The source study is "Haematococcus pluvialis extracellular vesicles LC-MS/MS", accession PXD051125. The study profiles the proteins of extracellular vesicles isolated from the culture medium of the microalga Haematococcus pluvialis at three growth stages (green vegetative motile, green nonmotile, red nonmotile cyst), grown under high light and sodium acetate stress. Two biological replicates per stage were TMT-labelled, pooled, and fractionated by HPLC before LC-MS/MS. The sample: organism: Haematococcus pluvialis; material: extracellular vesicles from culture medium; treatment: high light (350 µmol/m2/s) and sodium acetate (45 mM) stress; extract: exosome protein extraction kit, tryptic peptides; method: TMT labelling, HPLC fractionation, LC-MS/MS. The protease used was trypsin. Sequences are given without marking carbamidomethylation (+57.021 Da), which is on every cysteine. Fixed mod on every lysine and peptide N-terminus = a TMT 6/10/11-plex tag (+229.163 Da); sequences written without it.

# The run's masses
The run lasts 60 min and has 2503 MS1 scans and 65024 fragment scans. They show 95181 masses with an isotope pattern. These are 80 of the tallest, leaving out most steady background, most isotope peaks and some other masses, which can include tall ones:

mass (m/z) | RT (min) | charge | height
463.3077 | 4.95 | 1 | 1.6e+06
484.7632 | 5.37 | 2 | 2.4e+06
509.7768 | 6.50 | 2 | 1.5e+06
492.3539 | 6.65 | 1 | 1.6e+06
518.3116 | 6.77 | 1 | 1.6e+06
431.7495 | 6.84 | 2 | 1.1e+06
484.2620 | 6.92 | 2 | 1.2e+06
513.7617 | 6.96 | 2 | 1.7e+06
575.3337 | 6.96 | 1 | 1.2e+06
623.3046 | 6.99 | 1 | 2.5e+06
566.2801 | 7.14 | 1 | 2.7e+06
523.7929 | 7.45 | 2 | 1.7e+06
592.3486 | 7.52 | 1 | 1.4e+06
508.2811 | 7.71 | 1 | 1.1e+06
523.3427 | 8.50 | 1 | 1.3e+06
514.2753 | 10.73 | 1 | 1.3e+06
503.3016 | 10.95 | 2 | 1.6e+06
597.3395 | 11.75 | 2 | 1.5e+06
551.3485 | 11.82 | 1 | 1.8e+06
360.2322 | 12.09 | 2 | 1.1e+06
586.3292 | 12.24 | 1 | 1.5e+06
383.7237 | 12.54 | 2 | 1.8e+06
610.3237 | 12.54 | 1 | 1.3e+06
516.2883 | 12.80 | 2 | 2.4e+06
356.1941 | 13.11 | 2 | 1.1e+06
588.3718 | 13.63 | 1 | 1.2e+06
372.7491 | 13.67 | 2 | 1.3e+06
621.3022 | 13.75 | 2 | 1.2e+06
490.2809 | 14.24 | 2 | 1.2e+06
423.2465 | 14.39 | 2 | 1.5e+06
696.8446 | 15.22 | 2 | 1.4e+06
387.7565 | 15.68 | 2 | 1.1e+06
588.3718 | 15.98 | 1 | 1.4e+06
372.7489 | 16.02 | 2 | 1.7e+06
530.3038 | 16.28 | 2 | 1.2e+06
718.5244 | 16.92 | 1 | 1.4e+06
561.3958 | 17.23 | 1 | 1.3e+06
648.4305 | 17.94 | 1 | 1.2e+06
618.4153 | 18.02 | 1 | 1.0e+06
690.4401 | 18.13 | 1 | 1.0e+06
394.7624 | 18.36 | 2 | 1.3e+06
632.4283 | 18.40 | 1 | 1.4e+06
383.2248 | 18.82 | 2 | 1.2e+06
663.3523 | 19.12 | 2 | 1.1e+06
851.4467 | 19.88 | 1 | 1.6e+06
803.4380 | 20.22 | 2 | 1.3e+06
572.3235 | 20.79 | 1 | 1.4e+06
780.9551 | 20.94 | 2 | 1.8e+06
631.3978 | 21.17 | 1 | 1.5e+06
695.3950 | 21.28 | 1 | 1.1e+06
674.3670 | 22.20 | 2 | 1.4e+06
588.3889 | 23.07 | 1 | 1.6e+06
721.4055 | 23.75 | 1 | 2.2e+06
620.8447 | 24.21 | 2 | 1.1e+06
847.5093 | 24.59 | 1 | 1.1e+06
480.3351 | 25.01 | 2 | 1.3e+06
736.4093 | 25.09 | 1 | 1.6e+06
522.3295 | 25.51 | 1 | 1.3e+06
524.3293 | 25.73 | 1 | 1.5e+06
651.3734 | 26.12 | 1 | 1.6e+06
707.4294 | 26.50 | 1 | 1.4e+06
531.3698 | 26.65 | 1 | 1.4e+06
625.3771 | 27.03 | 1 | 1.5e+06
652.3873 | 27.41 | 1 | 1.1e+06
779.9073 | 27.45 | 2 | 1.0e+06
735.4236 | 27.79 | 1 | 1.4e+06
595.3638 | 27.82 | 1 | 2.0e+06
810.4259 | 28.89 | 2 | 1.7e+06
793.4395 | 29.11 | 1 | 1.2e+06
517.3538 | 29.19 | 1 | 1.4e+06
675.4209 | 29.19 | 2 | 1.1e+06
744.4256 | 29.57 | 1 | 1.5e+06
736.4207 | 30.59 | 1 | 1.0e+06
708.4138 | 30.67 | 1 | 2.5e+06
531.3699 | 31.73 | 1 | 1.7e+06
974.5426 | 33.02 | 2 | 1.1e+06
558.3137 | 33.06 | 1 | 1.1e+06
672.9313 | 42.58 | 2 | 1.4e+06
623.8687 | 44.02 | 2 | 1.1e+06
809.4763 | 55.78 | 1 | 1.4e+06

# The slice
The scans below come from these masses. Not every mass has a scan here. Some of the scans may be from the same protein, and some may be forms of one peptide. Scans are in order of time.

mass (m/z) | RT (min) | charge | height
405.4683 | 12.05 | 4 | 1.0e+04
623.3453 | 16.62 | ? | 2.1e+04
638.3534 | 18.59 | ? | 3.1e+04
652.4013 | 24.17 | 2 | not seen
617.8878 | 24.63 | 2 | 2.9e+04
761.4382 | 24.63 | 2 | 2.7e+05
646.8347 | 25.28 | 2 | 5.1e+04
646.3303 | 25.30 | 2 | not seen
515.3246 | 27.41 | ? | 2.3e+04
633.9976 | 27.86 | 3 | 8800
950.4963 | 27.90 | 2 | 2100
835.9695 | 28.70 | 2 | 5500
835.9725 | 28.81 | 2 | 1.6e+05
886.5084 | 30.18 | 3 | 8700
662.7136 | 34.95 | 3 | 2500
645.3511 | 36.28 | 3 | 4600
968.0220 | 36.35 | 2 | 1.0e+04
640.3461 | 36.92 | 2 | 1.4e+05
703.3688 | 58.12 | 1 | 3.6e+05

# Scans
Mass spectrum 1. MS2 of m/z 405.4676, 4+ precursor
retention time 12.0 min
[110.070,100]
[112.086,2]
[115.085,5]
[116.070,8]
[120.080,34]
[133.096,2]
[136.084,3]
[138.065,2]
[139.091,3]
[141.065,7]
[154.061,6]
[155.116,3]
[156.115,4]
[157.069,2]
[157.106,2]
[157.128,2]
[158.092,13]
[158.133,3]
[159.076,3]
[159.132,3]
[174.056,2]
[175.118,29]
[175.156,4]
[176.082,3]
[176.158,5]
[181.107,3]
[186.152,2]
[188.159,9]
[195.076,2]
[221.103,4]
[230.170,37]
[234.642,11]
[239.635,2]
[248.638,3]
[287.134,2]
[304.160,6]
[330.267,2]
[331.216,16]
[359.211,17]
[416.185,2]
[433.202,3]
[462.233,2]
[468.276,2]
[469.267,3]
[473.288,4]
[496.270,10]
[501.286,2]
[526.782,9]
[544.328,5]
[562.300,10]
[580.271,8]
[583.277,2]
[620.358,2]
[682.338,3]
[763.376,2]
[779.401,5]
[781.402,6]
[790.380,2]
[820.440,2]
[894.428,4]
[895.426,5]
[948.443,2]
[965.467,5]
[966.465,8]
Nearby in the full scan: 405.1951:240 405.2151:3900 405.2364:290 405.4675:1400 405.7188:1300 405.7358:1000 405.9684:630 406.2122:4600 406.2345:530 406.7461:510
Interpretation: EHADKFEER
Chance of being right: 98%
From: V-type proton ATPase subunit H (HaLaN_24919, A0A6A0A3F2, Haematococcus lacustris)
Explained peaks: immonium H = 110.070, whole tag = 230.170, immonium F = 120.080, y1 = 175.118, b1 = 359.211, a1 = 331.216, y1-17 = 158.092, y7(2+) = 562.300, b2 = 496.270, y6(2+) = 526.782, y4 = 580.271, y2 = 304.160, internal ADK = 544.328, internal DK = 473.288, b4 = 682.338, b2(2+) = 248.638, y3 = 433.202, y5(2+) = 469.267, a2 = 468.276, immonium R-17 = 112.086, y2-17 = 287.134, internal DKF = 620.358, y1-18 = 157.106, b2-18(2+) = 239.635

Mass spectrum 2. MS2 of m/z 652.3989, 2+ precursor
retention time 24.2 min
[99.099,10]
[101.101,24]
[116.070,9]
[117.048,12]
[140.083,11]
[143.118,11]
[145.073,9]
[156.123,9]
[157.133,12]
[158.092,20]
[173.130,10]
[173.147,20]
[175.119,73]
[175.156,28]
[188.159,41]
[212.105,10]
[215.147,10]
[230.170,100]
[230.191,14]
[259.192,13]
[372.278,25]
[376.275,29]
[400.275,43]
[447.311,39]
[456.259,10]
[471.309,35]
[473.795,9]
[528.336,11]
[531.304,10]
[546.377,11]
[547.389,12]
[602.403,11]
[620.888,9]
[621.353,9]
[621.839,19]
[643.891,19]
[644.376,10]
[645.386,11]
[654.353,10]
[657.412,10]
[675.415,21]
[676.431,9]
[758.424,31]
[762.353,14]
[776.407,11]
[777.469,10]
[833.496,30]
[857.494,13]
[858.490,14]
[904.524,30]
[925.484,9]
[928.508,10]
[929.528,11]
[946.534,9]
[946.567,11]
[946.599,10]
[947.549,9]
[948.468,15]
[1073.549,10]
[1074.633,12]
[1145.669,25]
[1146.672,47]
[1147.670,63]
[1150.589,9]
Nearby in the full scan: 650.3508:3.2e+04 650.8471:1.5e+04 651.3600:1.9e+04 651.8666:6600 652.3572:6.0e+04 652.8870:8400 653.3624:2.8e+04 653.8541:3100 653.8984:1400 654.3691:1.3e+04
Interpretation: GIAGTEVAK
Chance of being right: 90%
From: P-type Ca(2+) transporter (HaLaN_05580, A0A699YLT4, Haematococcus lacustris)
Explained peaks: whole tag = 230.170, b2 = 400.275, y2 = 447.311, b3 = 471.309, b6 = 758.424, y6 = 833.496, y7 = 904.524, y1 = 376.275, a2 = 372.278, y4 = 675.415, parent-17(2+) = 643.891, b7+i = 858.490, b7 = 857.494, a1 = 259.192, y3 = 546.377, b4 = 528.336, y4-18 = 657.412

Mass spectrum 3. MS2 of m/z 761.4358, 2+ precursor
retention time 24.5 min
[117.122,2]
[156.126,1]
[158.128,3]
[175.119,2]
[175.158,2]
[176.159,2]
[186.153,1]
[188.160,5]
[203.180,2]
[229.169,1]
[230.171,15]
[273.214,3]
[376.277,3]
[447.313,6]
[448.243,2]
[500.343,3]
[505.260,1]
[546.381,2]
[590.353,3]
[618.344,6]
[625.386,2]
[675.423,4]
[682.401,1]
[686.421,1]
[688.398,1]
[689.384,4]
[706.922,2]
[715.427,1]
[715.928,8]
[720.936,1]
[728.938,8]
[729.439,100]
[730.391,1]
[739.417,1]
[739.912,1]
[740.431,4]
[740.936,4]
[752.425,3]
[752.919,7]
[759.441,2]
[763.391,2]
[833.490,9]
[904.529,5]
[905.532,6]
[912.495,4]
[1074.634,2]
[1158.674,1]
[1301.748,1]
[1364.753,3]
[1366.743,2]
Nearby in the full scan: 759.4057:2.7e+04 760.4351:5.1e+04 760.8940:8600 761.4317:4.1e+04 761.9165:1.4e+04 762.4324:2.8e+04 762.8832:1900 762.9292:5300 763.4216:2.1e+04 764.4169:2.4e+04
Against scan 2, this peptide measures about 218.07 Da heavier. The peaks in common include that scan's y1, y2, y3, y4, y6 and y7. Shifted by that mass: that scan's b2 to 618.344 (b4 here), b3 to 689.384 (b5 here).
Interpretation: AM(+15.99)GIAGTEVAK
Chance of being right: 99%
From: P-type Ca(2+) transporter (HaLaN_05580, A0A699YLT4, Haematococcus lacustris)
Explained peaks: parent-64(2+) = 729.439, whole tag = 230.171, y6 = 833.490, parent-17(2+) = 752.919, y2 = 447.313, b4 = 618.344, y7 = 904.529, b8-64 = 912.495, y4 = 675.423, b5 = 689.384, a1 = 273.214, y1 = 376.277, parent-18(2+) = 752.425, a4 = 590.353, y3 = 546.381, y9 = 1074.634, b5-64 = 625.386, b2 = 448.243, y5-17 = 759.441, b3 = 505.260

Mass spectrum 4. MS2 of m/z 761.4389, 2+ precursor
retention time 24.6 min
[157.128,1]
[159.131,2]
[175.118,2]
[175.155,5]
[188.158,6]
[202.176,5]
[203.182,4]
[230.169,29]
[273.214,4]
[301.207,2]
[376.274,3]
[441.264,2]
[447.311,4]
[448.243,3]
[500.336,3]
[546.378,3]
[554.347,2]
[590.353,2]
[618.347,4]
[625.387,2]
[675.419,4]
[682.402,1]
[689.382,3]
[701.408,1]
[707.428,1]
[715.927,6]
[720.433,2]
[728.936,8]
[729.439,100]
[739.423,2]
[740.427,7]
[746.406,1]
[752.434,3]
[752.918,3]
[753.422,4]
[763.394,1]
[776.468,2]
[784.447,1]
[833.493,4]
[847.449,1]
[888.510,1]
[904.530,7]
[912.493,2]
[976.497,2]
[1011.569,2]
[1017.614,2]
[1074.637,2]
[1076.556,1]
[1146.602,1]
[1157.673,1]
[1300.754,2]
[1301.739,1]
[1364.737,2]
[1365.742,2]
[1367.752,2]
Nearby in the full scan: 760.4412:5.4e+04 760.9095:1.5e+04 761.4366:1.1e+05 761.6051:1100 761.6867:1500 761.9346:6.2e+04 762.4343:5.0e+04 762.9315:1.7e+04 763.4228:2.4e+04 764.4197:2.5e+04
Same precursor as scan 3 and at about the same time. Recurring here: that scan's b5, y1, y2, y3, y4, y6, y7 and y9.
Interpretation: AM(+15.99)GIAGTEVAK
Chance of being right: 99%
From: P-type Ca(2+) transporter (HaLaN_05580, A0A699YLT4, Haematococcus lacustris)
Explained peaks: parent-64(2+) = 729.439, whole tag = 230.169, y7 = 904.530, y2 = 447.311, y6 = 833.493, b4 = 618.347, parent-17(2+)+i = 753.422, y4 = 675.419, a1 = 273.214, b5 = 689.382, parent-18(2+) = 752.434, parent-17(2+) = 752.918, y1 = 376.274, y3 = 546.378, b2 = 448.243, b1 = 301.207, b5-64 = 625.387, y9 = 1074.637, b4-64 = 554.347, b8 = 976.497, a4 = 590.353, b8-64 = 912.493, b3-64 = 441.264, y8 = 1017.614, b9-64 = 1011.569, y5 = 776.468, y10-64 = 1157.673, b7 = 847.449, b6 = 746.406, b10 = 1146.602

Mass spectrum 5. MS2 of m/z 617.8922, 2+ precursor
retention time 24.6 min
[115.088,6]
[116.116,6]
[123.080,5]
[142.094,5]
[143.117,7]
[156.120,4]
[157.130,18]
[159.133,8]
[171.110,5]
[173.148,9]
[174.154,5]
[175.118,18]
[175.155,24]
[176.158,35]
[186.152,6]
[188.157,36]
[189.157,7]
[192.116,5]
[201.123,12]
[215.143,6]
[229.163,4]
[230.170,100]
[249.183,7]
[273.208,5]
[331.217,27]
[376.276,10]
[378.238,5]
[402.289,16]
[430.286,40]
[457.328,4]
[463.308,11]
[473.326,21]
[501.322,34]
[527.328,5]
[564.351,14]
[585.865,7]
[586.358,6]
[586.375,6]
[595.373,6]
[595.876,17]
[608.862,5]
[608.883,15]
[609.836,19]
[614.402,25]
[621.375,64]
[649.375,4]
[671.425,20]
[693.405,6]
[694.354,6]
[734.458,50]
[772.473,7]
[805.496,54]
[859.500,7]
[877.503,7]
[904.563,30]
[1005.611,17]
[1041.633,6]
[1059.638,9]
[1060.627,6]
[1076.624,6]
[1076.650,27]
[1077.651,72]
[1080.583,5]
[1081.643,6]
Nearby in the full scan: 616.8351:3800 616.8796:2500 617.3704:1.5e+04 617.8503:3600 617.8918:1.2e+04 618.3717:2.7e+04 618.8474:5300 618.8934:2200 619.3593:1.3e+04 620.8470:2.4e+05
Interpretation: TVALGTSK
Chance of being right: 99%
From: DNA topoisomerase 1 (HaLaN_17326, A0A699ZMR9, Haematococcus lacustris)
Explained peaks: whole tag = 230.170, y4 = 621.375, y6 = 805.496, y5 = 734.458, b2 = 430.286, b3 = 501.322, y7 = 904.563, b1 = 331.217, b4 = 614.402, a3 = 473.326, b5 = 671.425, a2 = 402.289, parent-18(2+) = 608.883, y3 = 564.351, y2 = 463.308, y1 = 376.276, b7 = 859.500, b6 = 772.473

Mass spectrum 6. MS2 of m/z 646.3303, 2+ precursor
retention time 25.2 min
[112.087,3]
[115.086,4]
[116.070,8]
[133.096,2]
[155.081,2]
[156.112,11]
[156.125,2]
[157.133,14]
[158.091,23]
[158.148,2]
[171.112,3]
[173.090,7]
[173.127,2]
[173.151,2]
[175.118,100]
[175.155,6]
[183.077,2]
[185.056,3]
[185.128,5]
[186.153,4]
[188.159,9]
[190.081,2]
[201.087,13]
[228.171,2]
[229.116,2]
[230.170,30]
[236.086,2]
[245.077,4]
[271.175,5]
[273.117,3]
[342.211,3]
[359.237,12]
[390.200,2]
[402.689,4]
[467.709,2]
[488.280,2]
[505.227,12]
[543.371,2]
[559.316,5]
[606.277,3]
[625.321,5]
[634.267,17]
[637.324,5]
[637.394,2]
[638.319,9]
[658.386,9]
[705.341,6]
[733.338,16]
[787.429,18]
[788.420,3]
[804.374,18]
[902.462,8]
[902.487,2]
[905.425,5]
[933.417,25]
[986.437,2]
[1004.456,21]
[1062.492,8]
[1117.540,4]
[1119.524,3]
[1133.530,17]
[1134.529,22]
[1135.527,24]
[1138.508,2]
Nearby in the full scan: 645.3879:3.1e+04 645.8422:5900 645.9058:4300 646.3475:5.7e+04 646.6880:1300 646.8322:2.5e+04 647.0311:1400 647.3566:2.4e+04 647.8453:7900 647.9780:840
Interpretation: CDEVAEALR
Chance of being right: 99%
From: DEAD box RNA helicase (HaLaN_16122, A0A699ZCV3, Haematococcus lacustris)
Explained peaks: y1 = 175.118, whole tag = 230.170, b6 = 933.417, y1-17 = 158.091, b7 = 1004.456, b5 = 804.374, y7 = 787.429, b3 = 634.267, b4 = 733.338, internal AL-28 = 157.133, internal AE = 201.087, b2 = 505.227, y3 = 359.237, y6 = 658.386, y8 = 902.462, internal AE-28 = 173.090, a4 = 705.341, y5 = 559.316, a6 = 905.425, parent-18(2+) = 637.324, internal AL = 185.128, y2-17 = 271.175, b8 = 1117.540, internal DE = 245.077, immonium R-17 = 112.087, a3 = 606.277, internal VA = 171.112, y3-17 = 342.211, internal EV = 229.116, b1 = 390.200, internal AE-18 = 183.077, y4 = 488.280, b7-18 = 986.437

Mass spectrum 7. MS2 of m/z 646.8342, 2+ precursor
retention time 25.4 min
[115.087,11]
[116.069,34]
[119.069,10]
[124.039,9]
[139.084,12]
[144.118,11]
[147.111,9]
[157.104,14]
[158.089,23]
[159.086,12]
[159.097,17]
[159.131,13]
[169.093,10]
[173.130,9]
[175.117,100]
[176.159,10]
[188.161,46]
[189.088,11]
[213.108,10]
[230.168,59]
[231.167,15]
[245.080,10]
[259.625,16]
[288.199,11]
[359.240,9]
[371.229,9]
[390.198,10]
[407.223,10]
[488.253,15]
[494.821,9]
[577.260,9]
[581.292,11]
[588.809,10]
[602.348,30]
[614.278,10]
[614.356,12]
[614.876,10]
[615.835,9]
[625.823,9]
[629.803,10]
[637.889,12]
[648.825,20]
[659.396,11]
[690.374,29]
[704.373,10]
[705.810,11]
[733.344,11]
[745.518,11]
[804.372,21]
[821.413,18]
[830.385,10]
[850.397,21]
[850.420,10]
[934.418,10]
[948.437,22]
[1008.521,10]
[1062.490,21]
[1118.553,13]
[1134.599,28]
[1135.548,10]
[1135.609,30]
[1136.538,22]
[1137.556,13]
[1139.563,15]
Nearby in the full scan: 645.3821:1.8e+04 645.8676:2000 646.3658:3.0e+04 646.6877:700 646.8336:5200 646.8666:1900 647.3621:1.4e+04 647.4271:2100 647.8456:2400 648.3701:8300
Interpretation: CDEVAEALR isolated at M+1
Chance of being right: 99%
From: DEAD box RNA helicase (HaLaN_16122, A0A699ZCV3, Haematococcus lacustris)
Explained peaks: y1 = 175.117, whole tag = 230.168, y1-17 = 158.089, b5 = 804.372, b4 = 733.344, y2 = 288.199, b1 = 390.198, y3 = 359.240

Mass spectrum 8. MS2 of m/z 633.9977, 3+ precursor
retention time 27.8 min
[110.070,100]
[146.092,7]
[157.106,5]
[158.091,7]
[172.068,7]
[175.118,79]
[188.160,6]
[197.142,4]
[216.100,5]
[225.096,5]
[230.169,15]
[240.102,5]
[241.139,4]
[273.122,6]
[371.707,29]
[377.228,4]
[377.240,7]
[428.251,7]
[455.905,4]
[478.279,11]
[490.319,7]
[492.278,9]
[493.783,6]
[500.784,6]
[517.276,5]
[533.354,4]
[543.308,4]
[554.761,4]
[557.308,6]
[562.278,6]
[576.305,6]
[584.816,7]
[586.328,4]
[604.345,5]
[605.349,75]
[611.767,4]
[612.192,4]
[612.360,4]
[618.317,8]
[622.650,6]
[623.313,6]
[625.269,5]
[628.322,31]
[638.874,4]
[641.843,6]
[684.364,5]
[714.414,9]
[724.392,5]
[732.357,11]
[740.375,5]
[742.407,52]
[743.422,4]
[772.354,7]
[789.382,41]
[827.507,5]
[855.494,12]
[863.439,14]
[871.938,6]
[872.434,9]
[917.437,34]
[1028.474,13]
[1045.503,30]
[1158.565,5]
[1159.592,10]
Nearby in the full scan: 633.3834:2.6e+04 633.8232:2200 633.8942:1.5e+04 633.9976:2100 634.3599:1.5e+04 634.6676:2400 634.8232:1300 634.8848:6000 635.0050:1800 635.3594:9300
Interpretation: FIDHLQQGNTNLDR
Chance of being right: 99%
From: DEAD box RNA helicase (HaLaN_16122, A0A699ZCV3, Haematococcus lacustris)
Explained peaks: immonium H = 110.070, y1 = 175.118, b3 = 605.349, b4 = 742.407, y7 = 789.382, y8 = 917.437, parent-17(3+) = 628.322, y9 = 1045.503, b4(2+) = 371.707, whole tag = 230.169, b13(2+) = 863.439, y9-17 = 1028.474, b5 = 855.494, y6 = 732.357, a4 = 714.414, b6(2+) = 492.278, y5 = 618.317, y1-17 = 158.091, b1 = 377.240, b2 = 490.319, b8(2+) = 584.816, b5(2+) = 428.251, y7-17 = 772.354, y2-17 = 273.122, b9(2+) = 641.843, b8-17(2+) = 576.305, y10 = 1158.565, b4-18 = 724.392, y1-18 = 157.106, b11-18(2+) = 740.375, y4 = 517.276

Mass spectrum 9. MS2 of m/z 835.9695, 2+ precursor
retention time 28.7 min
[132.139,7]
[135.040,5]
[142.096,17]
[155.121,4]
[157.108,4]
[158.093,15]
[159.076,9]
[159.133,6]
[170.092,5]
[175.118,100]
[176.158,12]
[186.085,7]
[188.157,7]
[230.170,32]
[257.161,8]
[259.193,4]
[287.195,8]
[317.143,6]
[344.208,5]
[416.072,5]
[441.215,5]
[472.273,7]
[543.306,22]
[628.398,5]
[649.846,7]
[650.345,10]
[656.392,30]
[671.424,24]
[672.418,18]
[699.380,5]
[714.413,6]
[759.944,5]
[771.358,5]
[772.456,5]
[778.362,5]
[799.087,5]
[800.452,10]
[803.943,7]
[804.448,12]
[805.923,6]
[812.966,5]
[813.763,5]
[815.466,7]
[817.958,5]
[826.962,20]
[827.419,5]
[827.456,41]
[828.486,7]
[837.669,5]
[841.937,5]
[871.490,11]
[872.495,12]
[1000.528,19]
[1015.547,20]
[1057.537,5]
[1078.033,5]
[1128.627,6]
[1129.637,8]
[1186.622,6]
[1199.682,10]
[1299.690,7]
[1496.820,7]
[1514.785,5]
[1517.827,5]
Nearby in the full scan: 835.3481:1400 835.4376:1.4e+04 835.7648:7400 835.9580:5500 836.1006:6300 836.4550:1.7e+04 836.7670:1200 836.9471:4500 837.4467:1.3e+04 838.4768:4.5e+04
Interpretation: GGQALGSAEGQLVVR
Chance of being right: 99%
From: A2M domain-containing protein (HaLaN_15196, A0A699Z6X6, Haematococcus lacustris)
Explained peaks: y1 = 175.118, parent-17(2+) = 827.456, whole tag = 230.170, b5 = 656.392, y6 = 671.424, b4 = 543.306, y10 = 1015.547, parent-18(2+) = 826.962, b9 = 1000.528, y1-17 = 158.093, b8+i = 872.495, b8 = 871.490, b7 = 800.452, y12 = 1199.682, internal SA = 159.076, y2-17 = 257.161, b1 = 287.195, y11+i = 1129.637, internal GQ = 186.085, b3 = 472.273, b14 = 1496.820, y11 = 1128.627, a5 = 628.398, a7 = 772.456, b10 = 1057.537, b2 = 344.208, a1 = 259.193, y1-18 = 157.108

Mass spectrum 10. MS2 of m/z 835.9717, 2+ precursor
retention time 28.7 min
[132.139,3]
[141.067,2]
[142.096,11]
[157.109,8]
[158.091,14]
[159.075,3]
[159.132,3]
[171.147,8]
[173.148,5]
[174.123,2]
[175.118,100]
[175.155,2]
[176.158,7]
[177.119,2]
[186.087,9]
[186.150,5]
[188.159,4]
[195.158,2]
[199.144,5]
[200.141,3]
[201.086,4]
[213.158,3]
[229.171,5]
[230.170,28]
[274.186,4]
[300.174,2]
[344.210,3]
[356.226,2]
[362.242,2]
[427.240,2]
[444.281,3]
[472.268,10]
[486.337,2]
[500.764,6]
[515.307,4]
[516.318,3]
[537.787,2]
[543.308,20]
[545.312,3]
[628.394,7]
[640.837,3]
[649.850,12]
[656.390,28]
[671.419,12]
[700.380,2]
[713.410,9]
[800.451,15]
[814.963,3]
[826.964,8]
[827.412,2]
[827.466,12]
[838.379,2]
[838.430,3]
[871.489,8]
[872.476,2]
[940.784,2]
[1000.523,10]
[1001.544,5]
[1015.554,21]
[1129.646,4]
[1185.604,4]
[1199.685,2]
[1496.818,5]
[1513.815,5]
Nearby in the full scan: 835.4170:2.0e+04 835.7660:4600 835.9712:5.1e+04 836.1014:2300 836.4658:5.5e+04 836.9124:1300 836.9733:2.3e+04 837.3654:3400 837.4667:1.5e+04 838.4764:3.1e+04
Same precursor as scan 9 and at about the same time. The peaks in common include that scan's b7, b8, b9, b14, y1, y6, y10 and y12.
Interpretation: GGQALGSAEGQLVVR
Chance of being right: 99%
From: A2M domain-containing protein (HaLaN_15196, A0A699Z6X6, Haematococcus lacustris)
Explained peaks: y1 = 175.118, whole tag = 230.170, b5 = 656.390, y10 = 1015.554, b4 = 543.308, b7 = 800.451, y1-17 = 158.091, y6 = 671.419, parent-17(2+) = 827.466, b3 = 472.268, b9 = 1000.523, b6 = 713.410, internal GQ = 186.087, b8 = 871.489, parent-18(2+) = 826.964, y1-18 = 157.109, internal VV-28 = 171.147, a5 = 628.394, b14 = 1496.818, internal VV = 199.144, y2 = 274.186, b11 = 1185.604, internal AE = 201.086, a3 = 444.281, internal SA = 159.075, internal LV = 213.158, b2 = 344.210, y3-17 = 356.226, y12 = 1199.685, y8-18(2+) = 427.240, y4 = 486.337, internal SA-18 = 141.067

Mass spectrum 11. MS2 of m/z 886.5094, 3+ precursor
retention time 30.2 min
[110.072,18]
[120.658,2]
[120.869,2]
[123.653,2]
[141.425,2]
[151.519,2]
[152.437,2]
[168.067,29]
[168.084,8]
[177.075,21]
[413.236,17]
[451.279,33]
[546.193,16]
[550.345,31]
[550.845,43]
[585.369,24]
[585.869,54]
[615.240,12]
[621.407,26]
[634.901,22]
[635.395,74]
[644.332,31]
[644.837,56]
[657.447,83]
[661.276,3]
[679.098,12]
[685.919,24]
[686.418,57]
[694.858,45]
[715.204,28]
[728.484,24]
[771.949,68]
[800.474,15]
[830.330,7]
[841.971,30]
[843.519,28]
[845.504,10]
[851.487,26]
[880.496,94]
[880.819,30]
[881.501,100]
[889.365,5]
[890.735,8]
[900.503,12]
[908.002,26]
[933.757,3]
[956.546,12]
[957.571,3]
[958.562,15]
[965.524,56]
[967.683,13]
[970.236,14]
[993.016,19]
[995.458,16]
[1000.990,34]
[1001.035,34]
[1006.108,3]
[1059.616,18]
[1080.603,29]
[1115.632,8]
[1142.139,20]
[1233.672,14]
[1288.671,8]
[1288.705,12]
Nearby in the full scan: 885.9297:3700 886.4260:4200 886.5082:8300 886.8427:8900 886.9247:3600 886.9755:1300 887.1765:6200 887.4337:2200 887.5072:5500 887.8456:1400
Interpretation: KQGEVVAVTGDGTNDAPALK
Chance of being right: 99%
From: P-type Ca(2+) transporter (HaLaN_05580, A0A699YLT4, Haematococcus lacustris)
Explained peaks: parent-18(3+) = 880.496, y4 = 657.447, b8(2+) = 635.395, b11(2+) = 771.949, b15(2+) = 965.524, b7(2+) = 585.869, y12(2+) = 694.858, b16(2+) = 1001.035, b4(2+) = 451.279, b6(2+) = 550.345, y11(2+) = 644.332, b13-18(2+) = 841.971, parent-17(3+) = 880.819, y6 = 843.519, b14(2+) = 908.002, y5 = 728.484, b9(2+) = 685.919, b12(2+) = 800.474, y9 = 1115.632, y7 = 957.571

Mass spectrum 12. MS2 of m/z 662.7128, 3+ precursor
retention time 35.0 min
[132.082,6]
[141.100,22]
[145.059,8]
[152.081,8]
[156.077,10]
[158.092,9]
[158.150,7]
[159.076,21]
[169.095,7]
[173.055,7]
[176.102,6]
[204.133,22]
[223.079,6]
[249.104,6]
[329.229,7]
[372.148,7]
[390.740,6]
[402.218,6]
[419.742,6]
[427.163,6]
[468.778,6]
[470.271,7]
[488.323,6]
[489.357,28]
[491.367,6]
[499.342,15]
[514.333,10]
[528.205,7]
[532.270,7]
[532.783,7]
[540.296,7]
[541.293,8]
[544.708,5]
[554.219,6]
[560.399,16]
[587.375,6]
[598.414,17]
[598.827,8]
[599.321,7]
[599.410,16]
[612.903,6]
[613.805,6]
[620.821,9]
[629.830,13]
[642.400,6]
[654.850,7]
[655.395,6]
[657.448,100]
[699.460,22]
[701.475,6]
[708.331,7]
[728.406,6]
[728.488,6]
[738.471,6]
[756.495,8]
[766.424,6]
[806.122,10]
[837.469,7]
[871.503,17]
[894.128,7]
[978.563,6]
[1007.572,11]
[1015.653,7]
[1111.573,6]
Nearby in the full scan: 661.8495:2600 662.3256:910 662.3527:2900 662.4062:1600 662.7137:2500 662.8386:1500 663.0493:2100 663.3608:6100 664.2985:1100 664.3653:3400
Interpretation: VVAVTGDGTNDAPALK
Chance of being right: 99%
From: P-type Ca(2+) transporter (HaLaN_05580, A0A699YLT4, Haematococcus lacustris)
Explained peaks: y4 = 657.448, y2 = 489.357, b5 = 699.460, b7 = 871.503, b4 = 598.414, y3 = 560.399, b3 = 499.342, b6 = 756.495, y7-18(2+) = 470.271, y4(2+) = 329.229, b6-18 = 738.471, y5 = 728.488

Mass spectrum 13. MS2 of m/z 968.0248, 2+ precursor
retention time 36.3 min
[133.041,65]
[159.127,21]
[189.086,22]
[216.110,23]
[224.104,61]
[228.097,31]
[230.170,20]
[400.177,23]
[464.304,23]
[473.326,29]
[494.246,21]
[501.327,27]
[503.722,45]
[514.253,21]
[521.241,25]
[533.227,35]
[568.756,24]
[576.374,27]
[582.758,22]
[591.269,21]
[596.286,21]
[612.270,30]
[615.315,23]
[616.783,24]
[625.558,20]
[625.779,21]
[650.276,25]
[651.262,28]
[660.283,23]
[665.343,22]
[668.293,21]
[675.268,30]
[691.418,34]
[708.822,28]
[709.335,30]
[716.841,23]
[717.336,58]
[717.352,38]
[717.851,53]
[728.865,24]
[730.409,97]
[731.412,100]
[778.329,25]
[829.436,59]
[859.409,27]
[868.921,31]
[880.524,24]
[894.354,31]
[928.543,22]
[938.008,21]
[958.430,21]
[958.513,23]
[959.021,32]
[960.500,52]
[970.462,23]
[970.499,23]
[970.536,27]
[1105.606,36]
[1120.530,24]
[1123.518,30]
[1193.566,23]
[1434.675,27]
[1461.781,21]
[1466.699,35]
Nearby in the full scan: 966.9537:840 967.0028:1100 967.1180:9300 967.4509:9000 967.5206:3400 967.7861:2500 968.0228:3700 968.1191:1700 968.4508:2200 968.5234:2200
Interpretation: no reliable match

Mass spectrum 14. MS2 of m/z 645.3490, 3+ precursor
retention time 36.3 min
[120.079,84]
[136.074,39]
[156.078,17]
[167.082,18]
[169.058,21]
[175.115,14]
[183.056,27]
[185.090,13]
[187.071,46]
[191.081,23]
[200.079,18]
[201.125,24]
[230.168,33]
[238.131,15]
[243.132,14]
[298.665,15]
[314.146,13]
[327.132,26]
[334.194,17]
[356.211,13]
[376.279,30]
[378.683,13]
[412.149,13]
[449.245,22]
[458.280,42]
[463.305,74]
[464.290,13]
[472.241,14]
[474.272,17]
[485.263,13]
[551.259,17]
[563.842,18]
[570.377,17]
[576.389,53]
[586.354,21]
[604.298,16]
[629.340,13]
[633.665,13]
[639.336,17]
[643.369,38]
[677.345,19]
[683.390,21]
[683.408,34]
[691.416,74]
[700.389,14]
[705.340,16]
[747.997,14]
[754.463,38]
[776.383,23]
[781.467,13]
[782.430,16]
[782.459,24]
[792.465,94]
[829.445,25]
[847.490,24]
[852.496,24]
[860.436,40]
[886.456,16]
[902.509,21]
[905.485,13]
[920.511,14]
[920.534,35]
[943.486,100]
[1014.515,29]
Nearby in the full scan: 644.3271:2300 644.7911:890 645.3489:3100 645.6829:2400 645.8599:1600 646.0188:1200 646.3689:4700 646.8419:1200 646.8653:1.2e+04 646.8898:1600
Interpretation: GWLGGEGGAQTDLSK
Chance of being right: 99%
From: Chlorophyll a-b binding protein, chloroplastic (HaLaN_23439, A0A699ZRP0, Haematococcus lacustris)
Explained peaks: b8 = 943.486, y5 = 792.465, y2 = 463.305, y4 = 691.416, y3 = 576.389, b4 = 643.369, y6 = 920.534, whole tag = 230.168, y1 = 376.279, b9 = 1014.515, b6 = 829.445, y6-18 = 902.509, b3 = 586.354, parent-18(3+) = 639.336, b7 = 886.456, b5 = 700.389, internal GGAQ = 314.146

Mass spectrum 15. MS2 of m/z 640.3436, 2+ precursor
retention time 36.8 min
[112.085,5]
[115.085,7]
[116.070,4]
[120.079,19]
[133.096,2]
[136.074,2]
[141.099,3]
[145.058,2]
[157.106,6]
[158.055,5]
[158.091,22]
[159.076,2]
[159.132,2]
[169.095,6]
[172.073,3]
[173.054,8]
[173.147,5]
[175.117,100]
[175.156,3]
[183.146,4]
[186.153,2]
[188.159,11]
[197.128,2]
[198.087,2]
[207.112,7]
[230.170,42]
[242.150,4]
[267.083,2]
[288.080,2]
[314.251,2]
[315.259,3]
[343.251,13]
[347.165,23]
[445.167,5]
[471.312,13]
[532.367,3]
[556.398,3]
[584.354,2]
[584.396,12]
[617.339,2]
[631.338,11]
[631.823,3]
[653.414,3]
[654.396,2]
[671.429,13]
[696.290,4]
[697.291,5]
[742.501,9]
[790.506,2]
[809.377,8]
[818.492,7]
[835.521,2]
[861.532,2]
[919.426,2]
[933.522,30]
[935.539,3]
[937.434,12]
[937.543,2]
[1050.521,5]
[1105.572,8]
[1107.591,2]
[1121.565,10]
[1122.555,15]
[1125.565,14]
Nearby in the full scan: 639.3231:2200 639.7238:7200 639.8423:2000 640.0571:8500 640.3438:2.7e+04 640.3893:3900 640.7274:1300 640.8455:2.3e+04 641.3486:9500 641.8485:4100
Interpretation: LQLSFDGDR
Chance of being right: 99%
From: Uncharacterized protein (HaLaN_05087, A0A699YST4, Haematococcus lacustris)
Explained peaks: y1 = 175.117, whole tag = 230.170, b6 = 933.522, y3 = 347.165, y1-17 = 158.091, immonium F = 120.079, b4 = 671.429, b2 = 471.312, b1 = 343.251, y8 = 937.434, b3 = 584.396, parent-18(2+) = 631.338, y7 = 809.377, b8 = 1105.572, internal DG = 173.054, b5 = 818.492, y1-18 = 157.106, immonium R-17 = 112.085, y4-17 = 445.167, y6 = 696.290, internal QL = 242.150, a3 = 556.398, parent-17(2+) = 631.823, b4-18 = 653.414, a1 = 315.259, internal DGD = 288.080, y8-18 = 919.426, b4-17 = 654.396, a5 = 790.506

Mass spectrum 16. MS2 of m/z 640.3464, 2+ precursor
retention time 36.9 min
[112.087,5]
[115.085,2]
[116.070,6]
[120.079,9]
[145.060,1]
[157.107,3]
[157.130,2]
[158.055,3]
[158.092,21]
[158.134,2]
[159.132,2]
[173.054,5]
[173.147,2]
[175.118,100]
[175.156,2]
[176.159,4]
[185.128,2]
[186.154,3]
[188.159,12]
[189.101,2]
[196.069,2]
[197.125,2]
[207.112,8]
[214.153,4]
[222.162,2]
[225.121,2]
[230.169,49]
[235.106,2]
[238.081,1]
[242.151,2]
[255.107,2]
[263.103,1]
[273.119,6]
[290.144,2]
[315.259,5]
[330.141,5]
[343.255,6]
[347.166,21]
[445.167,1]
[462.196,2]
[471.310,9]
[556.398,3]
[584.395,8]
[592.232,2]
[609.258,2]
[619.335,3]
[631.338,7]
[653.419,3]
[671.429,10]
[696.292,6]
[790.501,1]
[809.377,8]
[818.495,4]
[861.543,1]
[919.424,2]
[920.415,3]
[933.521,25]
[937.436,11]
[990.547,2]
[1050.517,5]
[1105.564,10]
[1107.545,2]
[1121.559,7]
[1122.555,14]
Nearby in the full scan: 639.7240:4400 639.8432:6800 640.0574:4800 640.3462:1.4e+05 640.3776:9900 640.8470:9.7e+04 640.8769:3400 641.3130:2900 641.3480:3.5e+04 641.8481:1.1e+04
Same precursor as scan 15 and at about the same time. Shared peaks include that scan's b5, b6, b8, y1, y3, y6, y7 and y8.
Interpretation: LQLSFDGDR
Chance of being right: 99%
From: Uncharacterized protein (HaLaN_05087, A0A699YST4, Haematococcus lacustris)
Explained peaks: y1 = 175.118, whole tag = 230.169, b6 = 933.521, y3 = 347.166, y1-17 = 158.092, y8 = 937.436, b8 = 1105.564, b4 = 671.429, b2 = 471.310, immonium F = 120.079, b3 = 584.395, internal SF-28 = 207.112, y7 = 809.377, parent-18(2+) = 631.338, y2-17 = 273.119, y6 = 696.292, b1 = 343.255, internal DG = 173.054, immonium R-17 = 112.087, a1 = 315.259, y3-17 = 330.141, b5 = 818.495, internal QL-28 = 214.153, a3 = 556.398, y8-17 = 920.415, y1-18 = 157.107, b4-18 = 653.419, y4 = 462.196, internal SF = 235.106, y5 = 609.258, y8-18 = 919.424, internal QL = 242.151, b7 = 990.547, y5-17 = 592.232, y2 = 290.144, a5 = 790.501, internal DG-28 = 145.060, y4-17 = 445.167, internal FD = 263.103

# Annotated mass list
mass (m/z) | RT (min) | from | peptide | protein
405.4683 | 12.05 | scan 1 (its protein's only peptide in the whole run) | EHADKFEER | V-type proton ATPase subunit H (A0A6A0A3F2) (rests on one peptide)
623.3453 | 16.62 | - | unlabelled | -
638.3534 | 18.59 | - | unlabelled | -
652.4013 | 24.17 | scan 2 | GIAGTEVAK | P-type Ca(2+) transporter (A0A699YLT4)
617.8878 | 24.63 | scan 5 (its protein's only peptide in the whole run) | TVALGTSK | DNA topoisomerase 1 (A0A699ZMR9) (rests on one peptide)
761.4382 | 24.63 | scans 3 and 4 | AM(+15.99)GIAGTEVAK | P-type Ca(2+) transporter (A0A699YLT4)
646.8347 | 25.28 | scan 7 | CDEVAEALR isolated at M+1 | DEAD box RNA helicase (A0A699ZCV3)
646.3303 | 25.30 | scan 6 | CDEVAEALR | DEAD box RNA helicase (A0A699ZCV3)
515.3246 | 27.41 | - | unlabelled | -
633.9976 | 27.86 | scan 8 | FIDHLQQGNTNLDR | DEAD box RNA helicase (A0A699ZCV3)
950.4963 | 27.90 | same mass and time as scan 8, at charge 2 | FIDHLQQGNTNLDR | DEAD box RNA helicase (A0A699ZCV3)
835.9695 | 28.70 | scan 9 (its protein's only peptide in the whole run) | GGQALGSAEGQLVVR | A2M domain-containing protein (A0A699Z6X6) (rests on one peptide)
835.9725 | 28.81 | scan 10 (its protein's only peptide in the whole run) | GGQALGSAEGQLVVR | A2M domain-containing protein (A0A699Z6X6) (rests on one peptide)
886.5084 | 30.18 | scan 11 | KQGEVVAVTGDGTNDAPALK | P-type Ca(2+) transporter (A0A699YLT4)
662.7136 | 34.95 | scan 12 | VVAVTGDGTNDAPALK | P-type Ca(2+) transporter (A0A699YLT4)
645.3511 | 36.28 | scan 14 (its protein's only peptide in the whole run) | GWLGGEGGAQTDLSK | Chlorophyll a-b binding protein, chloroplastic (A0A699ZRP0) (rests on one peptide)
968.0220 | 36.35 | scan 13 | unlabelled | -
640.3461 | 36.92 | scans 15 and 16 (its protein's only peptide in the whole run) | LQLSFDGDR | Uncharacterized protein (A0A699YST4) (rests on one peptide)
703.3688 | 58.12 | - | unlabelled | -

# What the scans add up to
- Scans 2, 3, 4, 11 and 12: 4 peptides of P-type Ca(2+) transporter (HaLaN_05580, A0A699YLT4, Haematococcus lacustris). These scans cover residues 225-244 and 251-261 of its 691 residues.
- Scans 6, 7 and 8: 2 peptides of DEAD box RNA helicase (HaLaN_16122, A0A699ZCV3, Haematococcus lacustris). These scans cover residues 297-310 and 429-437 of its 759 residues.